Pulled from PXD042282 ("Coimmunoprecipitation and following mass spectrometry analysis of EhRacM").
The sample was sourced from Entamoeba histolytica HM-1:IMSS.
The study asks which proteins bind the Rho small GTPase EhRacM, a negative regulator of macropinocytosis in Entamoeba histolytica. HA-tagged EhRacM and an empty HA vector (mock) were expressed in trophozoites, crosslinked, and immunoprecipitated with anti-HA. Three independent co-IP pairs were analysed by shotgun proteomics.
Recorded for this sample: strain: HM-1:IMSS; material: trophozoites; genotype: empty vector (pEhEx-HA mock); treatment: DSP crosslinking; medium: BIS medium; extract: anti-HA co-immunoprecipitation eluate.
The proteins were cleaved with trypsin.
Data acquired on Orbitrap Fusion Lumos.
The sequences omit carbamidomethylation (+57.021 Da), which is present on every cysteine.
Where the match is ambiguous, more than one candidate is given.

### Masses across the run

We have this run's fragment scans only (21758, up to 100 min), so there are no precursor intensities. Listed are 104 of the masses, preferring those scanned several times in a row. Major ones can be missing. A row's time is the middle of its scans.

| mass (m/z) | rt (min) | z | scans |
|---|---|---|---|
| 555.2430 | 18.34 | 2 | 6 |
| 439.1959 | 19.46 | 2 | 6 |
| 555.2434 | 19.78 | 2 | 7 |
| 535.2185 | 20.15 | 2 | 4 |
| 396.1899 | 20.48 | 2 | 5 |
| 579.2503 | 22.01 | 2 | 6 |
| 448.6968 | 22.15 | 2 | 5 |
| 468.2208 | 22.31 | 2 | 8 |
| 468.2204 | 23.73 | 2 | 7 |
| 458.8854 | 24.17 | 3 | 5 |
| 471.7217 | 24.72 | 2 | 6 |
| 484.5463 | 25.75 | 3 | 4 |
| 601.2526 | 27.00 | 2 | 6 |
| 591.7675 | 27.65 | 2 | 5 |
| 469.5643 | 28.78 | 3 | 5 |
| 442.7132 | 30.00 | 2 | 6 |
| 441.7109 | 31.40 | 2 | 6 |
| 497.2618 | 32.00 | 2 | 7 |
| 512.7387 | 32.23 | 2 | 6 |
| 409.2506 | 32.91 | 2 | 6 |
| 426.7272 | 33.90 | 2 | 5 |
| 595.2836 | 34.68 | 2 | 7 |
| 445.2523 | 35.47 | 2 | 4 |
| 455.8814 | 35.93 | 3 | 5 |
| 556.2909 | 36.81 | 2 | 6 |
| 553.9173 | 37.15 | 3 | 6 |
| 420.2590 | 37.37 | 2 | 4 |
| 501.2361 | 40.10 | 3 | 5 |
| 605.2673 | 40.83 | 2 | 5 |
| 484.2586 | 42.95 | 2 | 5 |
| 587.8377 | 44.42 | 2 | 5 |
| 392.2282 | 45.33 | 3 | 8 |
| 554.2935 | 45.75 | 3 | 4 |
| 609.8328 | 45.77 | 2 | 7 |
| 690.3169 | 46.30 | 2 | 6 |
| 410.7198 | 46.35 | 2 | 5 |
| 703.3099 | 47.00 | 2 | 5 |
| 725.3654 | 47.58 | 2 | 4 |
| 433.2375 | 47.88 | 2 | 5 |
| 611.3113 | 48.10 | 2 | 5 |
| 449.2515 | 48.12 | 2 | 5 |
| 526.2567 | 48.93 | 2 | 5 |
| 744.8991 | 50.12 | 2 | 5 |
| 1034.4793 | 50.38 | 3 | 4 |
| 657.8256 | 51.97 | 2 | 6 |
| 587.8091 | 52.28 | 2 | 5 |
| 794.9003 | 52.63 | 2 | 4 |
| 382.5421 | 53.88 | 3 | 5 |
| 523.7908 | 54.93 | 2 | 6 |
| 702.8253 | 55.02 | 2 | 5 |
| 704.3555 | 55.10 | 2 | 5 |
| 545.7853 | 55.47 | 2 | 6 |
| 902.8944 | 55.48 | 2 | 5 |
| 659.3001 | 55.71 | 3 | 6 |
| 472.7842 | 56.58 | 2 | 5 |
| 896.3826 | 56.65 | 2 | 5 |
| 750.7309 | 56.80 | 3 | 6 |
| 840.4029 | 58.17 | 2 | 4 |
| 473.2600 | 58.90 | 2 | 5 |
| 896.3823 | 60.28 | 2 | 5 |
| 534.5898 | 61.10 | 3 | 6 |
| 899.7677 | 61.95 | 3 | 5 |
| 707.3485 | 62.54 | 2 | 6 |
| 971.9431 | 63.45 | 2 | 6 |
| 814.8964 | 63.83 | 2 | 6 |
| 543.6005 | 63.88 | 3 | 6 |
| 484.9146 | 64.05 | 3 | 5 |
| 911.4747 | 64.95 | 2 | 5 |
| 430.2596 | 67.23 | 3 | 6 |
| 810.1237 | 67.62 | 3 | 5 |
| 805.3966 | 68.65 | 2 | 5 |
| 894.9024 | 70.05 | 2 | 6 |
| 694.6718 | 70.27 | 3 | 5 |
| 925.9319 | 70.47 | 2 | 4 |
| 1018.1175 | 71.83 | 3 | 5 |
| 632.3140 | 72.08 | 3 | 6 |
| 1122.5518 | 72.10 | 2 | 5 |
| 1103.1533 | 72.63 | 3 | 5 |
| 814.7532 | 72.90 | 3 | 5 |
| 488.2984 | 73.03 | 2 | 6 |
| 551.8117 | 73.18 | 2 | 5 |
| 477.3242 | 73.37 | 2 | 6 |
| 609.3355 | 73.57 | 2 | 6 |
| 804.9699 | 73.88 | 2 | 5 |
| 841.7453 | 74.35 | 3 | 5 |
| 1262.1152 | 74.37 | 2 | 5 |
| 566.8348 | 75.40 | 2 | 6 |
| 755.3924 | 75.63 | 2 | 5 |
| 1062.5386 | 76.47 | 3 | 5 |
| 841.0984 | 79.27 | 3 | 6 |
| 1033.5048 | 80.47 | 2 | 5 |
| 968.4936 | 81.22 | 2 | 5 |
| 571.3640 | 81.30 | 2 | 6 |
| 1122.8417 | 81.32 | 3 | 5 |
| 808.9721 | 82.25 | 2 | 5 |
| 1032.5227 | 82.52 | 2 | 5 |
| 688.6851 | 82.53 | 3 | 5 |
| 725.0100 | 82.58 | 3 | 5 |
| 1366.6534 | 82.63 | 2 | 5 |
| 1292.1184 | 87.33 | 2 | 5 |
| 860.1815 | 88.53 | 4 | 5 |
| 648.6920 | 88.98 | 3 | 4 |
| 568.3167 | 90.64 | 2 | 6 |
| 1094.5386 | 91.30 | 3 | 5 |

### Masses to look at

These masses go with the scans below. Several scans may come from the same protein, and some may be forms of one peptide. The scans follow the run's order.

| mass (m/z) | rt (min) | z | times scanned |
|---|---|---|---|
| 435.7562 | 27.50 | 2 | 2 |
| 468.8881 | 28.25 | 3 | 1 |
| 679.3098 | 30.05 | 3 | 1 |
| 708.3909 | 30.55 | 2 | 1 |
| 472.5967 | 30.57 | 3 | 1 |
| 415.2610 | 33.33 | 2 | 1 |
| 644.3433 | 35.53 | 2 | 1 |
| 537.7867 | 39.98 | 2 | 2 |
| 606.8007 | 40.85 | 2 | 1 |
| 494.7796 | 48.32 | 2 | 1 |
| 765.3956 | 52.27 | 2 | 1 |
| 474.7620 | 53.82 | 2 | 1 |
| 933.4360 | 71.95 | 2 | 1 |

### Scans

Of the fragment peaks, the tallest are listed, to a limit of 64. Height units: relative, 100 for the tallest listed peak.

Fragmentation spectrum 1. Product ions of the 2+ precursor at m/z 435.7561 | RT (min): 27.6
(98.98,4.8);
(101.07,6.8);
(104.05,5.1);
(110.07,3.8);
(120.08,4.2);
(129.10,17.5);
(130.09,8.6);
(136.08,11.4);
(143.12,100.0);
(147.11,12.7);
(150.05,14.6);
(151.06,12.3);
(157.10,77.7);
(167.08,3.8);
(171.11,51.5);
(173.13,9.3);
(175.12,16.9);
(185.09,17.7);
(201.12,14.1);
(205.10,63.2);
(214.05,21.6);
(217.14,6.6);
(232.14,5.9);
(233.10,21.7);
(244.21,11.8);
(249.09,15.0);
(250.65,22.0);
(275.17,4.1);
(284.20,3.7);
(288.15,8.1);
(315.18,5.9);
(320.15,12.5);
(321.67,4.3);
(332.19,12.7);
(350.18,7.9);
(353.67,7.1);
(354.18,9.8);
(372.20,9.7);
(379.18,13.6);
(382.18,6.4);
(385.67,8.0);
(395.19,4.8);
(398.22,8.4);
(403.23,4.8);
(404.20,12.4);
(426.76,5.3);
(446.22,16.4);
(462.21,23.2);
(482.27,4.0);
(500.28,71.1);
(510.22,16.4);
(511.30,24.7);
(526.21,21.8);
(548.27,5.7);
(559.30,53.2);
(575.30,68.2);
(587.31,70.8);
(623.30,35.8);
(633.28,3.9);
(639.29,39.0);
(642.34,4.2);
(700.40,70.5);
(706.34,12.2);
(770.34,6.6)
First choice: AVISPAGGAK, 99%
Assigned peaks: 129.10 y1-H2O; 130.09 y1-NH3; 143.12 a2; 147.11 y1; 171.11 b2; 201.12 y2-NH3; 250.65 y6++; 275.17 y3; 284.20 b3; 332.19 y4; 354.18 internal PAGGA; 403.23 y5; 500.28 y6; 587.31 y7; 700.40 y8
Further peaks fit a co-eluting peptide: TMLM[+15.9949]M[+15.9949]GR/2 at m/z 436.20, with 175.12 y1; 232.14 y2; 233.10 b2; 379.18 y3; 526.21 y4; 639.29 y5; 770.34 y6

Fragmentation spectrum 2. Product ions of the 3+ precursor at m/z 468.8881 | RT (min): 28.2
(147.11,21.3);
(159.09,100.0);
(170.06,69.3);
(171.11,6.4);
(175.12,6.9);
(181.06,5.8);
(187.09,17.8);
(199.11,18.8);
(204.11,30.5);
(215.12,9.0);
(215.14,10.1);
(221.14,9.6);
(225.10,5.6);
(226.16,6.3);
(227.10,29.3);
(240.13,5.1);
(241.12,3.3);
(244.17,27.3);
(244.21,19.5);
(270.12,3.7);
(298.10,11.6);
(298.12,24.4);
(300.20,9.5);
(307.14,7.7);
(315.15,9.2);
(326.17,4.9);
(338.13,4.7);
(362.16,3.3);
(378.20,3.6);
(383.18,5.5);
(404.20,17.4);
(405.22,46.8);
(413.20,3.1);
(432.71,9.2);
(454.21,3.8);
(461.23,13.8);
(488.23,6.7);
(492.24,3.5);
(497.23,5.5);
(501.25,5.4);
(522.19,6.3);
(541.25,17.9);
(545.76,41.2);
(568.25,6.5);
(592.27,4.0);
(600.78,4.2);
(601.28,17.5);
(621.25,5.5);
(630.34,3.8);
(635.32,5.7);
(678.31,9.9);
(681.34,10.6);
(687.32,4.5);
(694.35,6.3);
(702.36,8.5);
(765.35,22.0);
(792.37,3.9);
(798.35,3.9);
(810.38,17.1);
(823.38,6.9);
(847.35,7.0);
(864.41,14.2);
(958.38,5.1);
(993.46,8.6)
First choice: WQPEVSHHCPK, 99%
Assigned peaks: 147.11 y1; 159.09 Imm-W; 199.11 internal PE-CO; 226.16 y2-H2O; 227.10 internal PE; 244.17 y2; 298.10 internal HC; 298.12 b2-NH3; 315.15 b2; 326.17 internal PEV; 362.16 internal SHH; 383.18 y6++; 404.20 y3; 413.20 internal PEVS; 461.23 internal VSHH; 488.23 y8-H2O++; 497.23 y8++; 522.19 internal SHHC; 541.25 y4; 545.76 y9++; 600.78 y10-H2O++; 601.28 y10-NH3++; 678.31 y5; 765.35 y6; 993.46 y8
Further peaks fit a co-eluting peptide: KEINFCK/2 at m/z 469.74, with 307.14 y2; 454.21 y3; 568.25 y4; 681.34 y5; 792.37 b6; 810.38 y6

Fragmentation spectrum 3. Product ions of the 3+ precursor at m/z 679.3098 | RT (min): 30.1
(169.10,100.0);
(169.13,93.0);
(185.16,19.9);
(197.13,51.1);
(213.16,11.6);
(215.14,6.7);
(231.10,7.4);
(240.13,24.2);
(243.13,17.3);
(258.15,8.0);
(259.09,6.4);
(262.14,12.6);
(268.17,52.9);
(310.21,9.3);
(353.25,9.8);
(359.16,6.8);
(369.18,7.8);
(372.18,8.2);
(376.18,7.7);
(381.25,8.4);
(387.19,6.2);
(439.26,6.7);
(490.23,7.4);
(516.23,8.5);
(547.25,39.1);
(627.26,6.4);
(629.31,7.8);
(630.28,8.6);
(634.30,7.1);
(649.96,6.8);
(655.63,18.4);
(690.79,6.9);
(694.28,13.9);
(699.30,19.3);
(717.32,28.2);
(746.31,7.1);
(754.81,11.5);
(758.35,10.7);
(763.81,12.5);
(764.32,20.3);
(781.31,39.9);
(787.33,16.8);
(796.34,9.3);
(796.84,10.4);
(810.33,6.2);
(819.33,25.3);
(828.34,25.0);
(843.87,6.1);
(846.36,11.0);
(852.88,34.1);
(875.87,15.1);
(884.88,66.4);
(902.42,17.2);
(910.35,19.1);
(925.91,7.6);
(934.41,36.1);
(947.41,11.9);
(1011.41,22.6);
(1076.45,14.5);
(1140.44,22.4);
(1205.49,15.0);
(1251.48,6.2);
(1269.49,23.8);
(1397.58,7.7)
First choice: APVIEEKEETESM[+15.9949]GNNDK, 99%
Assigned peaks: 169.10 b2; 169.13 internal PV-CO; 185.16 internal VI-CO; 197.13 internal PV; 213.16 internal VI; 215.14 internal IE-CO; 231.10 internal ET; 240.13 internal EK-H2O; 243.13 internal IE; 258.15 internal EK; 259.09 internal EE; 262.14 y2; 268.17 b3; 310.21 internal PVI; 353.25 a4; 359.16 y3-NH3; 369.18 internal EEK-H2O; 372.18 internal IEE; 376.18 y3; 381.25 b4; 387.19 internal EEK; 439.26 internal PVIE; 490.23 y4; 516.23 internal EEKE; 547.25 y5; 630.28 y6-CH4SO; 655.63 y17+++; 690.79 y12-NH3++; 694.28 y6; 699.30 y12++; 717.32 y7-CH4SO; 754.81 y13-H2O++; 763.81 y13++; 764.32 y13++ isotope; 781.31 y7; 796.34 y14-CH4SO++; 796.84 y14-CH4SO++ isotope; 819.33 y14-H2O++; 828.34 y14++; 846.36 y8-CH4SO; 852.88 y15-CH4SO++; 875.87 y15-H2O++; 884.88 y15++; 902.42 y16-CH4SO++; 910.35 y8; 925.91 y16-NH3++; 934.41 y16++; 947.41 y9-CH4SO; 1011.41 y9; 1076.45 y10-CH4SO; 1140.44 y10; 1205.49 y11-CH4SO; 1251.48 y11-H2O; 1269.49 y11; 1397.58 y12

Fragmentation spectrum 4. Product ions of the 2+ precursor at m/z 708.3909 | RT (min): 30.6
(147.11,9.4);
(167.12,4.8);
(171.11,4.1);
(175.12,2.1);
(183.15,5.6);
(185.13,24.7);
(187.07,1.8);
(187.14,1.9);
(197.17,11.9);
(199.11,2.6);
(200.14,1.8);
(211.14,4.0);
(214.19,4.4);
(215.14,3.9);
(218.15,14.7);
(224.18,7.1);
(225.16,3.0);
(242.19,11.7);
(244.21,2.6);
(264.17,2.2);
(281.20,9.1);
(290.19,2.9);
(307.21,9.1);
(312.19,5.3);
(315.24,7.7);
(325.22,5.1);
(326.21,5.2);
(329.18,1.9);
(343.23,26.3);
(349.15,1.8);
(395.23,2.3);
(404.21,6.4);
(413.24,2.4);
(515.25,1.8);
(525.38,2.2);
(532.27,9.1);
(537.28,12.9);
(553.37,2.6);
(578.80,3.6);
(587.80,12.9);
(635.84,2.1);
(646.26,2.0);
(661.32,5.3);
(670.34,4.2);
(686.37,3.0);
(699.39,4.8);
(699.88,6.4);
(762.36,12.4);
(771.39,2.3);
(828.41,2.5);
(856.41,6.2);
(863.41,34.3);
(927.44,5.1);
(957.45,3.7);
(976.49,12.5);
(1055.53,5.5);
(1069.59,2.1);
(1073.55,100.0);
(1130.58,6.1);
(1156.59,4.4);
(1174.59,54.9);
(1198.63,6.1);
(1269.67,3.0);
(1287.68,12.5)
First choice: KITPITTEQGEAK, 99%
Assigned peaks: 147.11 y1; 171.11 internal TP-CO; 183.15 internal PI-CO; 187.07 internal GE; 187.14 internal IT-CO; 199.11 internal TP; 200.14 y2-H2O; 211.14 internal PI; 214.19 a2; 215.14 internal IT; 218.15 y2; 224.18 b2-H2O; 225.16 b2-NH3; 242.19 b2; 312.19 internal ITP; 315.24 a3; 325.22 b3-H2O; 326.21 b3-NH3; 329.18 y3-H2O; 343.23 b3; 404.21 y4; 413.24 internal TPIT; 515.25 y5-NH3; 525.38 a5; 532.27 y5; 537.28 y10++; 553.37 b5; 578.80 y11-H2O++; 587.80 y11++; 635.84 y12-NH3++; 661.32 y6; 670.34 internal PITTEQ; 699.39 parent-H2O++; 699.88 parent-H2O++ isotope; 762.36 y7; 863.41 y8; 976.49 y9; 1055.53 y10-H2O; 1069.59 b10; 1073.55 y10; 1156.59 y11-H2O; 1174.59 y11; 1198.63 b11; 1269.67 b12; 1287.68 y12

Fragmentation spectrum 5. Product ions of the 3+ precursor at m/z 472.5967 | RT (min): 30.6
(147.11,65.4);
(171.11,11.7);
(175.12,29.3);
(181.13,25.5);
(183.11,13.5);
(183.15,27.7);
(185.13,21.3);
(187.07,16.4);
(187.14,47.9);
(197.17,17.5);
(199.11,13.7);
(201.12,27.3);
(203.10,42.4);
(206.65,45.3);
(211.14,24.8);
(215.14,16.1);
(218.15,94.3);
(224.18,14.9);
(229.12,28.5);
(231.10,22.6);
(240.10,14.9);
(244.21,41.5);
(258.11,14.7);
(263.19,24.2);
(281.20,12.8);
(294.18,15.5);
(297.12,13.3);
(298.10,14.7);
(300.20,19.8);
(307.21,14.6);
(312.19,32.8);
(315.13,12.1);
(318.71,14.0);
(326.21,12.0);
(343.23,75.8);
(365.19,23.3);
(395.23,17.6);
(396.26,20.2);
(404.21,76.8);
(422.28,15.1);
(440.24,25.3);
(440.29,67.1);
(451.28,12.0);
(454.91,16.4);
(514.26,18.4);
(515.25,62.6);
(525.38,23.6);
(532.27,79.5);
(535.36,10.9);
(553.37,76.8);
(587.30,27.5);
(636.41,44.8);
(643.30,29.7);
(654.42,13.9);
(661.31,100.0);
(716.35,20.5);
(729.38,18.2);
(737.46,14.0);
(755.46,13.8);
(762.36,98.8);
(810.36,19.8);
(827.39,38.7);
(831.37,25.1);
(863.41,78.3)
The same neutral mass as scan 4, in a different charge state and at about the same time. The peaks in common include that scan's b5, y1, y2, y4, y5, y6, y7 and y8.
First choice: KITPITTEQGEAK, 99%
Assigned peaks: 147.11 y1; 171.11 internal TP-CO; 183.15 internal PI-CO; 187.07 internal GE; 187.14 internal IT-CO; 199.11 internal TP; 201.12 y2-NH3; 203.10 internal TT; 211.14 internal PI; 215.14 internal IT; 218.15 y2; 224.18 b2-H2O; 231.10 internal TE; 240.10 internal EQ-H2O; 258.11 internal EQ; 294.18 internal ITP-H2O; 297.12 internal EQG-H2O; 312.19 internal ITP; 315.13 internal EQG; 318.71 b6-H2O++; 326.21 b3-NH3; 343.23 b3; 404.21 y4; 422.28 b4-H2O; 440.29 b4; 514.26 y5-H2O; 515.25 y5-NH3; 525.38 a5; 532.27 y5; 535.36 b5-H2O; 553.37 b5; 636.41 b6-H2O; 643.30 y6-H2O; 654.42 b6; 661.31 y6; 737.46 b7-H2O; 755.46 b7; 762.36 y7; 863.41 y8

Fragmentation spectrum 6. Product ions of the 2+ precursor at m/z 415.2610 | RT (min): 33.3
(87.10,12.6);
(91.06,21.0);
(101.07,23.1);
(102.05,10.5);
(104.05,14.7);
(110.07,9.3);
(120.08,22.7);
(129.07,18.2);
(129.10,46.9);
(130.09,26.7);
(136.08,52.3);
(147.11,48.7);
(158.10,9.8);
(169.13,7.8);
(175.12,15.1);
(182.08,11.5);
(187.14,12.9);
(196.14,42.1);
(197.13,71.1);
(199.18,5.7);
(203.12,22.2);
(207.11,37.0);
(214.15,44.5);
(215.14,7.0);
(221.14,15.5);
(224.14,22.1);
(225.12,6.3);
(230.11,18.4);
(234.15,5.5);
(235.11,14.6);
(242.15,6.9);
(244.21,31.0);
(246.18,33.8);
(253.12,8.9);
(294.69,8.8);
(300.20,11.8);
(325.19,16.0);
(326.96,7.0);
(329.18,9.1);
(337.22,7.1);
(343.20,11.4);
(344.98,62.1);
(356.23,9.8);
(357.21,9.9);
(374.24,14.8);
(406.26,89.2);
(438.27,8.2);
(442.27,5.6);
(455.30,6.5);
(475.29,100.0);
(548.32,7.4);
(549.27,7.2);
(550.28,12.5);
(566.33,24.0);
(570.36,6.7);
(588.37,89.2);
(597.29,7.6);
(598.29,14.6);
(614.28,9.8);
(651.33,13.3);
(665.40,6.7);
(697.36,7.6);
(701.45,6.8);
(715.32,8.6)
First choice: QIITQVK, 99%
Assigned peaks: 101.07 a1; 129.10 y1-H2O; 130.09 y1-NH3; 147.11 y1; 187.14 internal IT-CO; 197.13 internal IT-H2O; 214.15 a2; 215.14 internal IT; 224.14 b2-H2O; 225.12 b2-NH3; 230.11 internal TQ; 242.15 b2; 246.18 y2; 294.69 y5++; 325.19 internal ITQ-H2O; 329.18 internal TQV; 337.22 b3-H2O; 343.20 internal ITQ; 356.23 y3-H2O; 357.21 y3-NH3; 374.24 y3; 406.26 parent-H2O++; 438.27 b4-H2O; 442.27 internal ITQV; 475.29 y4; 566.33 b5-H2O; 570.36 y5-H2O; 588.37 y5; 665.40 b6-H2O; 701.45 y6

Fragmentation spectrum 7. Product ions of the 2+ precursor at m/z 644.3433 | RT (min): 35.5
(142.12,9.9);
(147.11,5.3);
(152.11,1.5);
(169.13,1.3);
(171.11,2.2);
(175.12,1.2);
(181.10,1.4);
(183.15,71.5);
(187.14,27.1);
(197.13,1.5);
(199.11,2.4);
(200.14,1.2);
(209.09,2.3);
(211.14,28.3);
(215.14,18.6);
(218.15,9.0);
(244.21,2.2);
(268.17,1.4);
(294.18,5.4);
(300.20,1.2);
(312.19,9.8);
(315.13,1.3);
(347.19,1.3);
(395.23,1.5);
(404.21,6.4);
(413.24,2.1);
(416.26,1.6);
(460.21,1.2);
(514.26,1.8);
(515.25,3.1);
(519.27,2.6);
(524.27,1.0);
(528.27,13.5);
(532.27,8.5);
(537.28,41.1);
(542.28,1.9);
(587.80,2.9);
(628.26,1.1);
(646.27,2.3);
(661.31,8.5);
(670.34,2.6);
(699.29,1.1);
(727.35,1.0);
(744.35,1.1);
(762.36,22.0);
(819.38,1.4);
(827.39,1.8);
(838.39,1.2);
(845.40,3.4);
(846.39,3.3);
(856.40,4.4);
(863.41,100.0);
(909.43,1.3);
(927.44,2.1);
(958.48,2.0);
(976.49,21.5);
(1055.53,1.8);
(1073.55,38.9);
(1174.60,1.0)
Compared with scan 4, the neutral mass is about 128.10 Da lighter. Recurring here: that scan's y6, y7, y8, y9, y10, y10++, y11 and y11++. Moved by the same mass: scan 4's b3 to 215.14 (b2 here).
First choice: ITPITTEQGEAK, 99%
Assigned peaks: 147.11 y1; 171.11 internal TP-CO; 181.10 internal TP-H2O; 183.15 internal PI-CO; 187.14 a2; 197.13 b2-H2O; 199.11 internal TP; 200.14 y2-H2O; 211.14 internal PI; 215.14 b2; 218.15 y2; 294.18 b3-H2O; 312.19 b3; 315.13 internal EQG; 347.19 y3; 404.21 y4; 413.24 internal TPIT; 460.21 internal TTEQ; 514.26 y5-H2O; 515.25 y5-NH3; 528.27 y10-H2O++; 532.27 y5; 537.28 y10++; 542.28 internal PITTE; 587.80 y11++; 661.31 y6; 670.34 internal PITTEQ; 744.35 y7-H2O; 762.36 y7; 845.40 y8-H2O; 846.39 y8-NH3; 863.41 y8; 958.48 y9-H2O; 976.49 y9; 1055.53 y10-H2O; 1073.55 y10; 1174.60 y11

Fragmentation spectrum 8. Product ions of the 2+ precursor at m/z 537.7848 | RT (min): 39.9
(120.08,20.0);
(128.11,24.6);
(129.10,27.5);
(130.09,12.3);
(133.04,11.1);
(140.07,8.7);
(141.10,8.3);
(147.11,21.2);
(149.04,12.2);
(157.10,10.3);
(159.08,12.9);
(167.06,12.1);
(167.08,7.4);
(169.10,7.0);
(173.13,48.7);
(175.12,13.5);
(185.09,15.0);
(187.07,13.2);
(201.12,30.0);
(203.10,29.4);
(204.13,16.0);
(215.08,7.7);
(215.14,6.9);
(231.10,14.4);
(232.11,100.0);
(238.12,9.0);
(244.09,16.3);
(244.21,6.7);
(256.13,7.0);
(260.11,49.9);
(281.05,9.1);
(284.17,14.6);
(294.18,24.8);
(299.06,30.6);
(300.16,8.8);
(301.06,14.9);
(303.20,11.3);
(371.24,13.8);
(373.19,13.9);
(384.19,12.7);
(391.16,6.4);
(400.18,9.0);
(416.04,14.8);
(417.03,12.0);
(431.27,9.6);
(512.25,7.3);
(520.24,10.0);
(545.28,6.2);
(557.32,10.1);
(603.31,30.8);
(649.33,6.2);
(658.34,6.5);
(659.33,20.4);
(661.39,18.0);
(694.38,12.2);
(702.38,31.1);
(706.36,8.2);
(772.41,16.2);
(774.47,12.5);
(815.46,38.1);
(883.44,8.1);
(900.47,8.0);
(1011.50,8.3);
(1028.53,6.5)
First choice: CVIVGDGAVGK, 99%
Assigned peaks: 129.10 y1-H2O; 130.09 y1-NH3; 133.04 a1; 147.11 y1; 204.13 y2; 232.11 a2; 244.09 internal DGA; 260.11 b2; 303.20 y3; 373.19 b3; 603.31 y7; 702.38 y8; 815.46 y9
Further peaks fit a co-eluting peptide: VTPSAQQQLNNFHK/3 at m/z 537.95, with 201.12 b2; 284.17 y2; 545.28 y4; 659.33 y5; 772.41 y6; 900.47 y7; 1028.53 y8

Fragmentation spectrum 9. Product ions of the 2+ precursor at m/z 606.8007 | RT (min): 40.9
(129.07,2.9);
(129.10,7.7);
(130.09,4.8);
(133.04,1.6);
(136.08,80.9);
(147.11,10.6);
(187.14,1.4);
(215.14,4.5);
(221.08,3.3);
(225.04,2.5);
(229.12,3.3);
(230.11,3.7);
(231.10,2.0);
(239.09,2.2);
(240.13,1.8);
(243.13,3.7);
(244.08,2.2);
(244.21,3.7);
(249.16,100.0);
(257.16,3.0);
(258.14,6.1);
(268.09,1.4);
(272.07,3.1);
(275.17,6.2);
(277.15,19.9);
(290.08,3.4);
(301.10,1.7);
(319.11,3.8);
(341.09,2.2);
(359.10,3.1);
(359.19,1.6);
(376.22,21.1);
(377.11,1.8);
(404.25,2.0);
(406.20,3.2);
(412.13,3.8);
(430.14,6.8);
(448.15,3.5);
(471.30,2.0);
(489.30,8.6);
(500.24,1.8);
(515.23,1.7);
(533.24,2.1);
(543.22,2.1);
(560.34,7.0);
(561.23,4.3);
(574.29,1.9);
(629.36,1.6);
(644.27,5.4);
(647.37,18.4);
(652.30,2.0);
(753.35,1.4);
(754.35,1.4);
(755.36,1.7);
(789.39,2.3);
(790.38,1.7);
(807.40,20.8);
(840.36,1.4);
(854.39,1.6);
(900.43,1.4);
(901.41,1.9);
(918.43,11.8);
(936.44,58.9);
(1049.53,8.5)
First choice: YIECSALTQK, 99%
Assigned peaks: 129.10 y1-H2O; 130.09 y1-NH3; 133.04 Imm-C(cam); 136.08 Imm-Y; 147.11 y1; 187.14 internal LT-CO; 215.14 internal LT; 230.11 internal TQ; 243.13 internal IE; 249.16 a2; 257.16 y2-H2O; 258.14 y2-NH3; 272.07 internal EC-H2O; 275.17 y2; 277.15 b2; 290.08 internal EC; 301.10 internal CSA-H2O; 319.11 internal CSA; 359.10 internal ECS-H2O; 359.19 y3-NH3; 376.22 y3; 377.11 internal ECS; 406.20 b3; 448.15 internal ECSA; 471.30 y4-H2O; 489.30 y4; 560.34 y5; 629.36 y6-H2O; 647.37 y6; 789.39 y7-H2O; 790.38 y7-NH3; 807.40 y7; 918.43 y8-H2O; 936.44 y8; 1049.53 y9

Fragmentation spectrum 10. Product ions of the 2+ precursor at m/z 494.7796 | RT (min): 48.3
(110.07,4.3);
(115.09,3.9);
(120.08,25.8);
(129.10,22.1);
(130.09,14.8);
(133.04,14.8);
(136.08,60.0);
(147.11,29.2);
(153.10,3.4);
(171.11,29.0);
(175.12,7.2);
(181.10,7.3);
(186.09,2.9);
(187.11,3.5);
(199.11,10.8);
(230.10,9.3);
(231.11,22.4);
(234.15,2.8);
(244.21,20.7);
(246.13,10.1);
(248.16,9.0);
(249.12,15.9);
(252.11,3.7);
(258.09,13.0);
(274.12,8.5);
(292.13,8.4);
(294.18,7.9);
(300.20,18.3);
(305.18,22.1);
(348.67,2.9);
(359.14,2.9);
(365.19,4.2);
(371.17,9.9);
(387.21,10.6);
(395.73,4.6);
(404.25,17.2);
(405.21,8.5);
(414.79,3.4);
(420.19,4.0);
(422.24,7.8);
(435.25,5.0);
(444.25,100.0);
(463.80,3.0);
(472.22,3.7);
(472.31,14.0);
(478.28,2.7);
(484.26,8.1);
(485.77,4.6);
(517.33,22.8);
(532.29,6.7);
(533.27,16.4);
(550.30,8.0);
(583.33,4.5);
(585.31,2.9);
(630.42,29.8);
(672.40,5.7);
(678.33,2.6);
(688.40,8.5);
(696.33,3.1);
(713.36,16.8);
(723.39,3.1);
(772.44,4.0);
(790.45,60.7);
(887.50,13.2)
First choice: TPCLLVGTK, 99%
Assigned peaks: 129.10 y1-H2O; 130.09 y1-NH3; 133.04 Imm-C(cam); 147.11 y1; 171.11 a2; 181.10 b2-H2O; 199.11 b2; 230.10 internal PC-CO; 246.13 internal CL-CO; 248.16 y2; 258.09 internal PC; 274.12 internal CL; 305.18 y3; 359.14 b3; 371.17 internal PCL; 387.21 internal CLL; 395.73 y7++; 404.25 y4; 435.25 y8-H2O++; 444.25 y8++; 472.22 b4; 484.26 internal PCLL; 485.77 parent-H2O++; 517.33 y5; 583.33 internal PCLLV; 585.31 b5; 630.42 y6; 723.39 b7-H2O; 772.44 y7-H2O; 790.45 y7; 887.50 y8

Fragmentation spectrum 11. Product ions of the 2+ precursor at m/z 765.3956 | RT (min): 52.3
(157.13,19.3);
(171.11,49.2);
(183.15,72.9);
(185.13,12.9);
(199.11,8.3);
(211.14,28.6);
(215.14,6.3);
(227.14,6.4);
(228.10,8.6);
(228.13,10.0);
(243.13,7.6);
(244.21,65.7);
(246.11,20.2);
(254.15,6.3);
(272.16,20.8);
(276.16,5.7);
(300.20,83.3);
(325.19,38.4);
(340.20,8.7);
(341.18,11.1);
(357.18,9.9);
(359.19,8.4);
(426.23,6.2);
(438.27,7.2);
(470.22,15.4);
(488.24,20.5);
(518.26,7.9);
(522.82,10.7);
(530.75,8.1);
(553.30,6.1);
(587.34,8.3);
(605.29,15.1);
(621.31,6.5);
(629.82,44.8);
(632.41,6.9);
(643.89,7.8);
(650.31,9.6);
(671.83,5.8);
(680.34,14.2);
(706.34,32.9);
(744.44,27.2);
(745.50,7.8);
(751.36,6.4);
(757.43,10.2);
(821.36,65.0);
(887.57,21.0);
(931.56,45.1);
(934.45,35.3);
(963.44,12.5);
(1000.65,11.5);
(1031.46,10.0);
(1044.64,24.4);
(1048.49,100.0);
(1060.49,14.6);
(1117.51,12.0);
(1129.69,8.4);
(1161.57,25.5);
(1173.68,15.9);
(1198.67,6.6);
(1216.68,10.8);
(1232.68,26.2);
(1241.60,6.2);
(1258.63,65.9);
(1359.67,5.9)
First choice: GITPINIDTSNQEK, 99%
Assigned peaks: 171.11 b2; 254.15 b3-H2O; 272.16 b3; 276.16 y2; 325.19 internal PIN; 426.23 internal TPIN; 438.27 internal PINI; 518.26 y4; 553.30 internal PINID; 605.29 y5; 621.31 y11-NH3++; 629.82 y11++; 671.83 y12-NH3++; 680.34 y12++; 706.34 y6; 821.36 y7; 934.45 y8; 1031.46 y9-NH3; 1048.49 y9; 1161.57 y10; 1241.60 y11-NH3; 1258.63 y11; 1359.67 y12

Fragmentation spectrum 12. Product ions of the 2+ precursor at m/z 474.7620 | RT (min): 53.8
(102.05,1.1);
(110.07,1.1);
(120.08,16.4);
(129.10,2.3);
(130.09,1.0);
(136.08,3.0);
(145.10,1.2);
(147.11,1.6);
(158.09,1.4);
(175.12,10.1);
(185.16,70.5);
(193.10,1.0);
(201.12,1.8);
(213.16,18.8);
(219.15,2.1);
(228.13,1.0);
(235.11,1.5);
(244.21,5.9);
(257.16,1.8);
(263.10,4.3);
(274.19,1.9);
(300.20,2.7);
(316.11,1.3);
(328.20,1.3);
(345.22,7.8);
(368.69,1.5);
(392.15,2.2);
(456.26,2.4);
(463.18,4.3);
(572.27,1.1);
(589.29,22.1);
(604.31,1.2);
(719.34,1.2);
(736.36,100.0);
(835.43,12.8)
First choice: LVFDEAVR, 99%
Assigned peaks: 102.05 Imm-E; 120.08 Imm-F; 158.09 y1-NH3; 175.12 y1; 185.16 a2; 213.16 b2; 235.11 internal FD-CO; 257.16 y2-NH3; 263.10 internal FD; 274.19 y2; 316.11 internal DEA; 328.20 y3-NH3; 345.22 y3; 368.69 y6++; 392.15 internal FDE; 456.26 y4-H2O; 463.18 internal FDEA; 572.27 y5-NH3; 589.29 y5; 719.34 y6-NH3; 736.36 y6; 835.43 y7

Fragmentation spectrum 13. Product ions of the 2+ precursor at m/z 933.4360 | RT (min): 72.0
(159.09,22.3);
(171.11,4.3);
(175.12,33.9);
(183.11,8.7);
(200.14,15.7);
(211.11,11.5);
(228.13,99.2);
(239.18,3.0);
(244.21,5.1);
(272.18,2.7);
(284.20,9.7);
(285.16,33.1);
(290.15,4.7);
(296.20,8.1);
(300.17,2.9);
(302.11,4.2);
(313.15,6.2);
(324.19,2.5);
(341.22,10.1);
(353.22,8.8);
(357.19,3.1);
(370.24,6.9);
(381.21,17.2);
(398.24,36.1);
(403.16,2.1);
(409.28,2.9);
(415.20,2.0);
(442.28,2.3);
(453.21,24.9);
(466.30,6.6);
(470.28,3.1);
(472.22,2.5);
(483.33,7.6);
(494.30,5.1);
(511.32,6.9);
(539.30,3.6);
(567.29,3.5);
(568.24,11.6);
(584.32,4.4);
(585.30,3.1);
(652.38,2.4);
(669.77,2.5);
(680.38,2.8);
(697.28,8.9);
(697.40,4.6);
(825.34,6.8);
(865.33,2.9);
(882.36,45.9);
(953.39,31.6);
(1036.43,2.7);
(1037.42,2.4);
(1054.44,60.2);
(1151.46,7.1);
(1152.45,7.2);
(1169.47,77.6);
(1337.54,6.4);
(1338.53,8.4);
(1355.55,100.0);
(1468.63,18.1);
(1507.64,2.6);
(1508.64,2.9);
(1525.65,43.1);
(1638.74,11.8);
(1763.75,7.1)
First choice: INLGLWDTAGQEDYDR, 99%
Assigned peaks: 159.09 Imm-W; 171.11 internal LG; 175.12 y1; 200.14 a2; 211.11 b2-NH3; 228.13 b2; 272.18 internal LW-CO; 284.20 internal LGL; 285.16 internal NLG; 290.15 y2; 300.17 internal LW; 302.11 internal WD; 324.19 b3-NH3; 341.22 b3; 357.19 internal GLW; 370.24 a4; 381.21 b4-NH3; 398.24 b4; 403.16 internal WDT; 415.20 internal LWD; 453.21 y3; 470.28 internal LGLW; 472.22 internal GLWD; 483.33 a5; 494.30 b5-NH3; 511.32 b5; 568.24 y4; 669.77 y11-NH3++; 680.38 b6-NH3; 697.28 y5; 697.40 b6; 825.34 y6; 865.33 y7-NH3; 882.36 y7; 953.39 y8; 1036.43 y9-H2O; 1037.42 y9-NH3; 1054.44 y9; 1151.46 y10-H2O; 1152.45 y10-NH3; 1169.47 y10; 1337.54 y11-H2O; 1338.53 y11-NH3; 1355.55 y11; 1468.63 y12; 1507.64 y13-H2O; 1508.64 y13-NH3; 1525.65 y13; 1638.74 y14

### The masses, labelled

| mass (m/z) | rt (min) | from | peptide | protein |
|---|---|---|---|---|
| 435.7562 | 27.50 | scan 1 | AVISPAGGAK | RACA |
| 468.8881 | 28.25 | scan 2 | WQPEVSHHCPK | RACA |
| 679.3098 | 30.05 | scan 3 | APVIEEKEETESM[+15.9949]GNNDK | AIG1 family protein, putative (B1N5Z9) |
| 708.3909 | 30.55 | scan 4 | KITPITTEQGEAK | RACA |
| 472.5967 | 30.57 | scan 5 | KITPITTEQGEAK | RACA |
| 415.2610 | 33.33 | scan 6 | QIITQVK | AIG1 family protein, putative (B1N5Z9) |
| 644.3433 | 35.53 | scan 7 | ITPITTEQGEAK | RACA |
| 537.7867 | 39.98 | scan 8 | CVIVGDGAVGK | RACA (or a close relative) |
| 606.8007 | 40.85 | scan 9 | YIECSALTQK | RACA (or a close relative) |
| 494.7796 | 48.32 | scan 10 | TPCLLVGTK | RACA |
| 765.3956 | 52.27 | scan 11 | GITPINIDTSNQEK | AIG1 family protein, putative (B1N5Z9) |
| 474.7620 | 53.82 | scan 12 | LVFDEAVR | RACA |
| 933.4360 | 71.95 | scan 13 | INLGLWDTAGQEDYDR | RACA (or a close relative) |

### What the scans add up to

- Scans 1, 2, 4, 5, 7, 8, 9, 10, 12 and 13: 9 peptides of Rho-related protein racA (RACA, Q24814). These scans cover residues 6-16, 51-66, 97-116, 133-145, 154-163 and 167-184 of its 196 residues. 3 of the peptides could also come from a close relative.
- Scans 3, 6 and 11: 3 peptides of AIG1 family protein, putative (EHI_157360, B1N5Z9). These scans cover residues 184-222 of its 285 residues.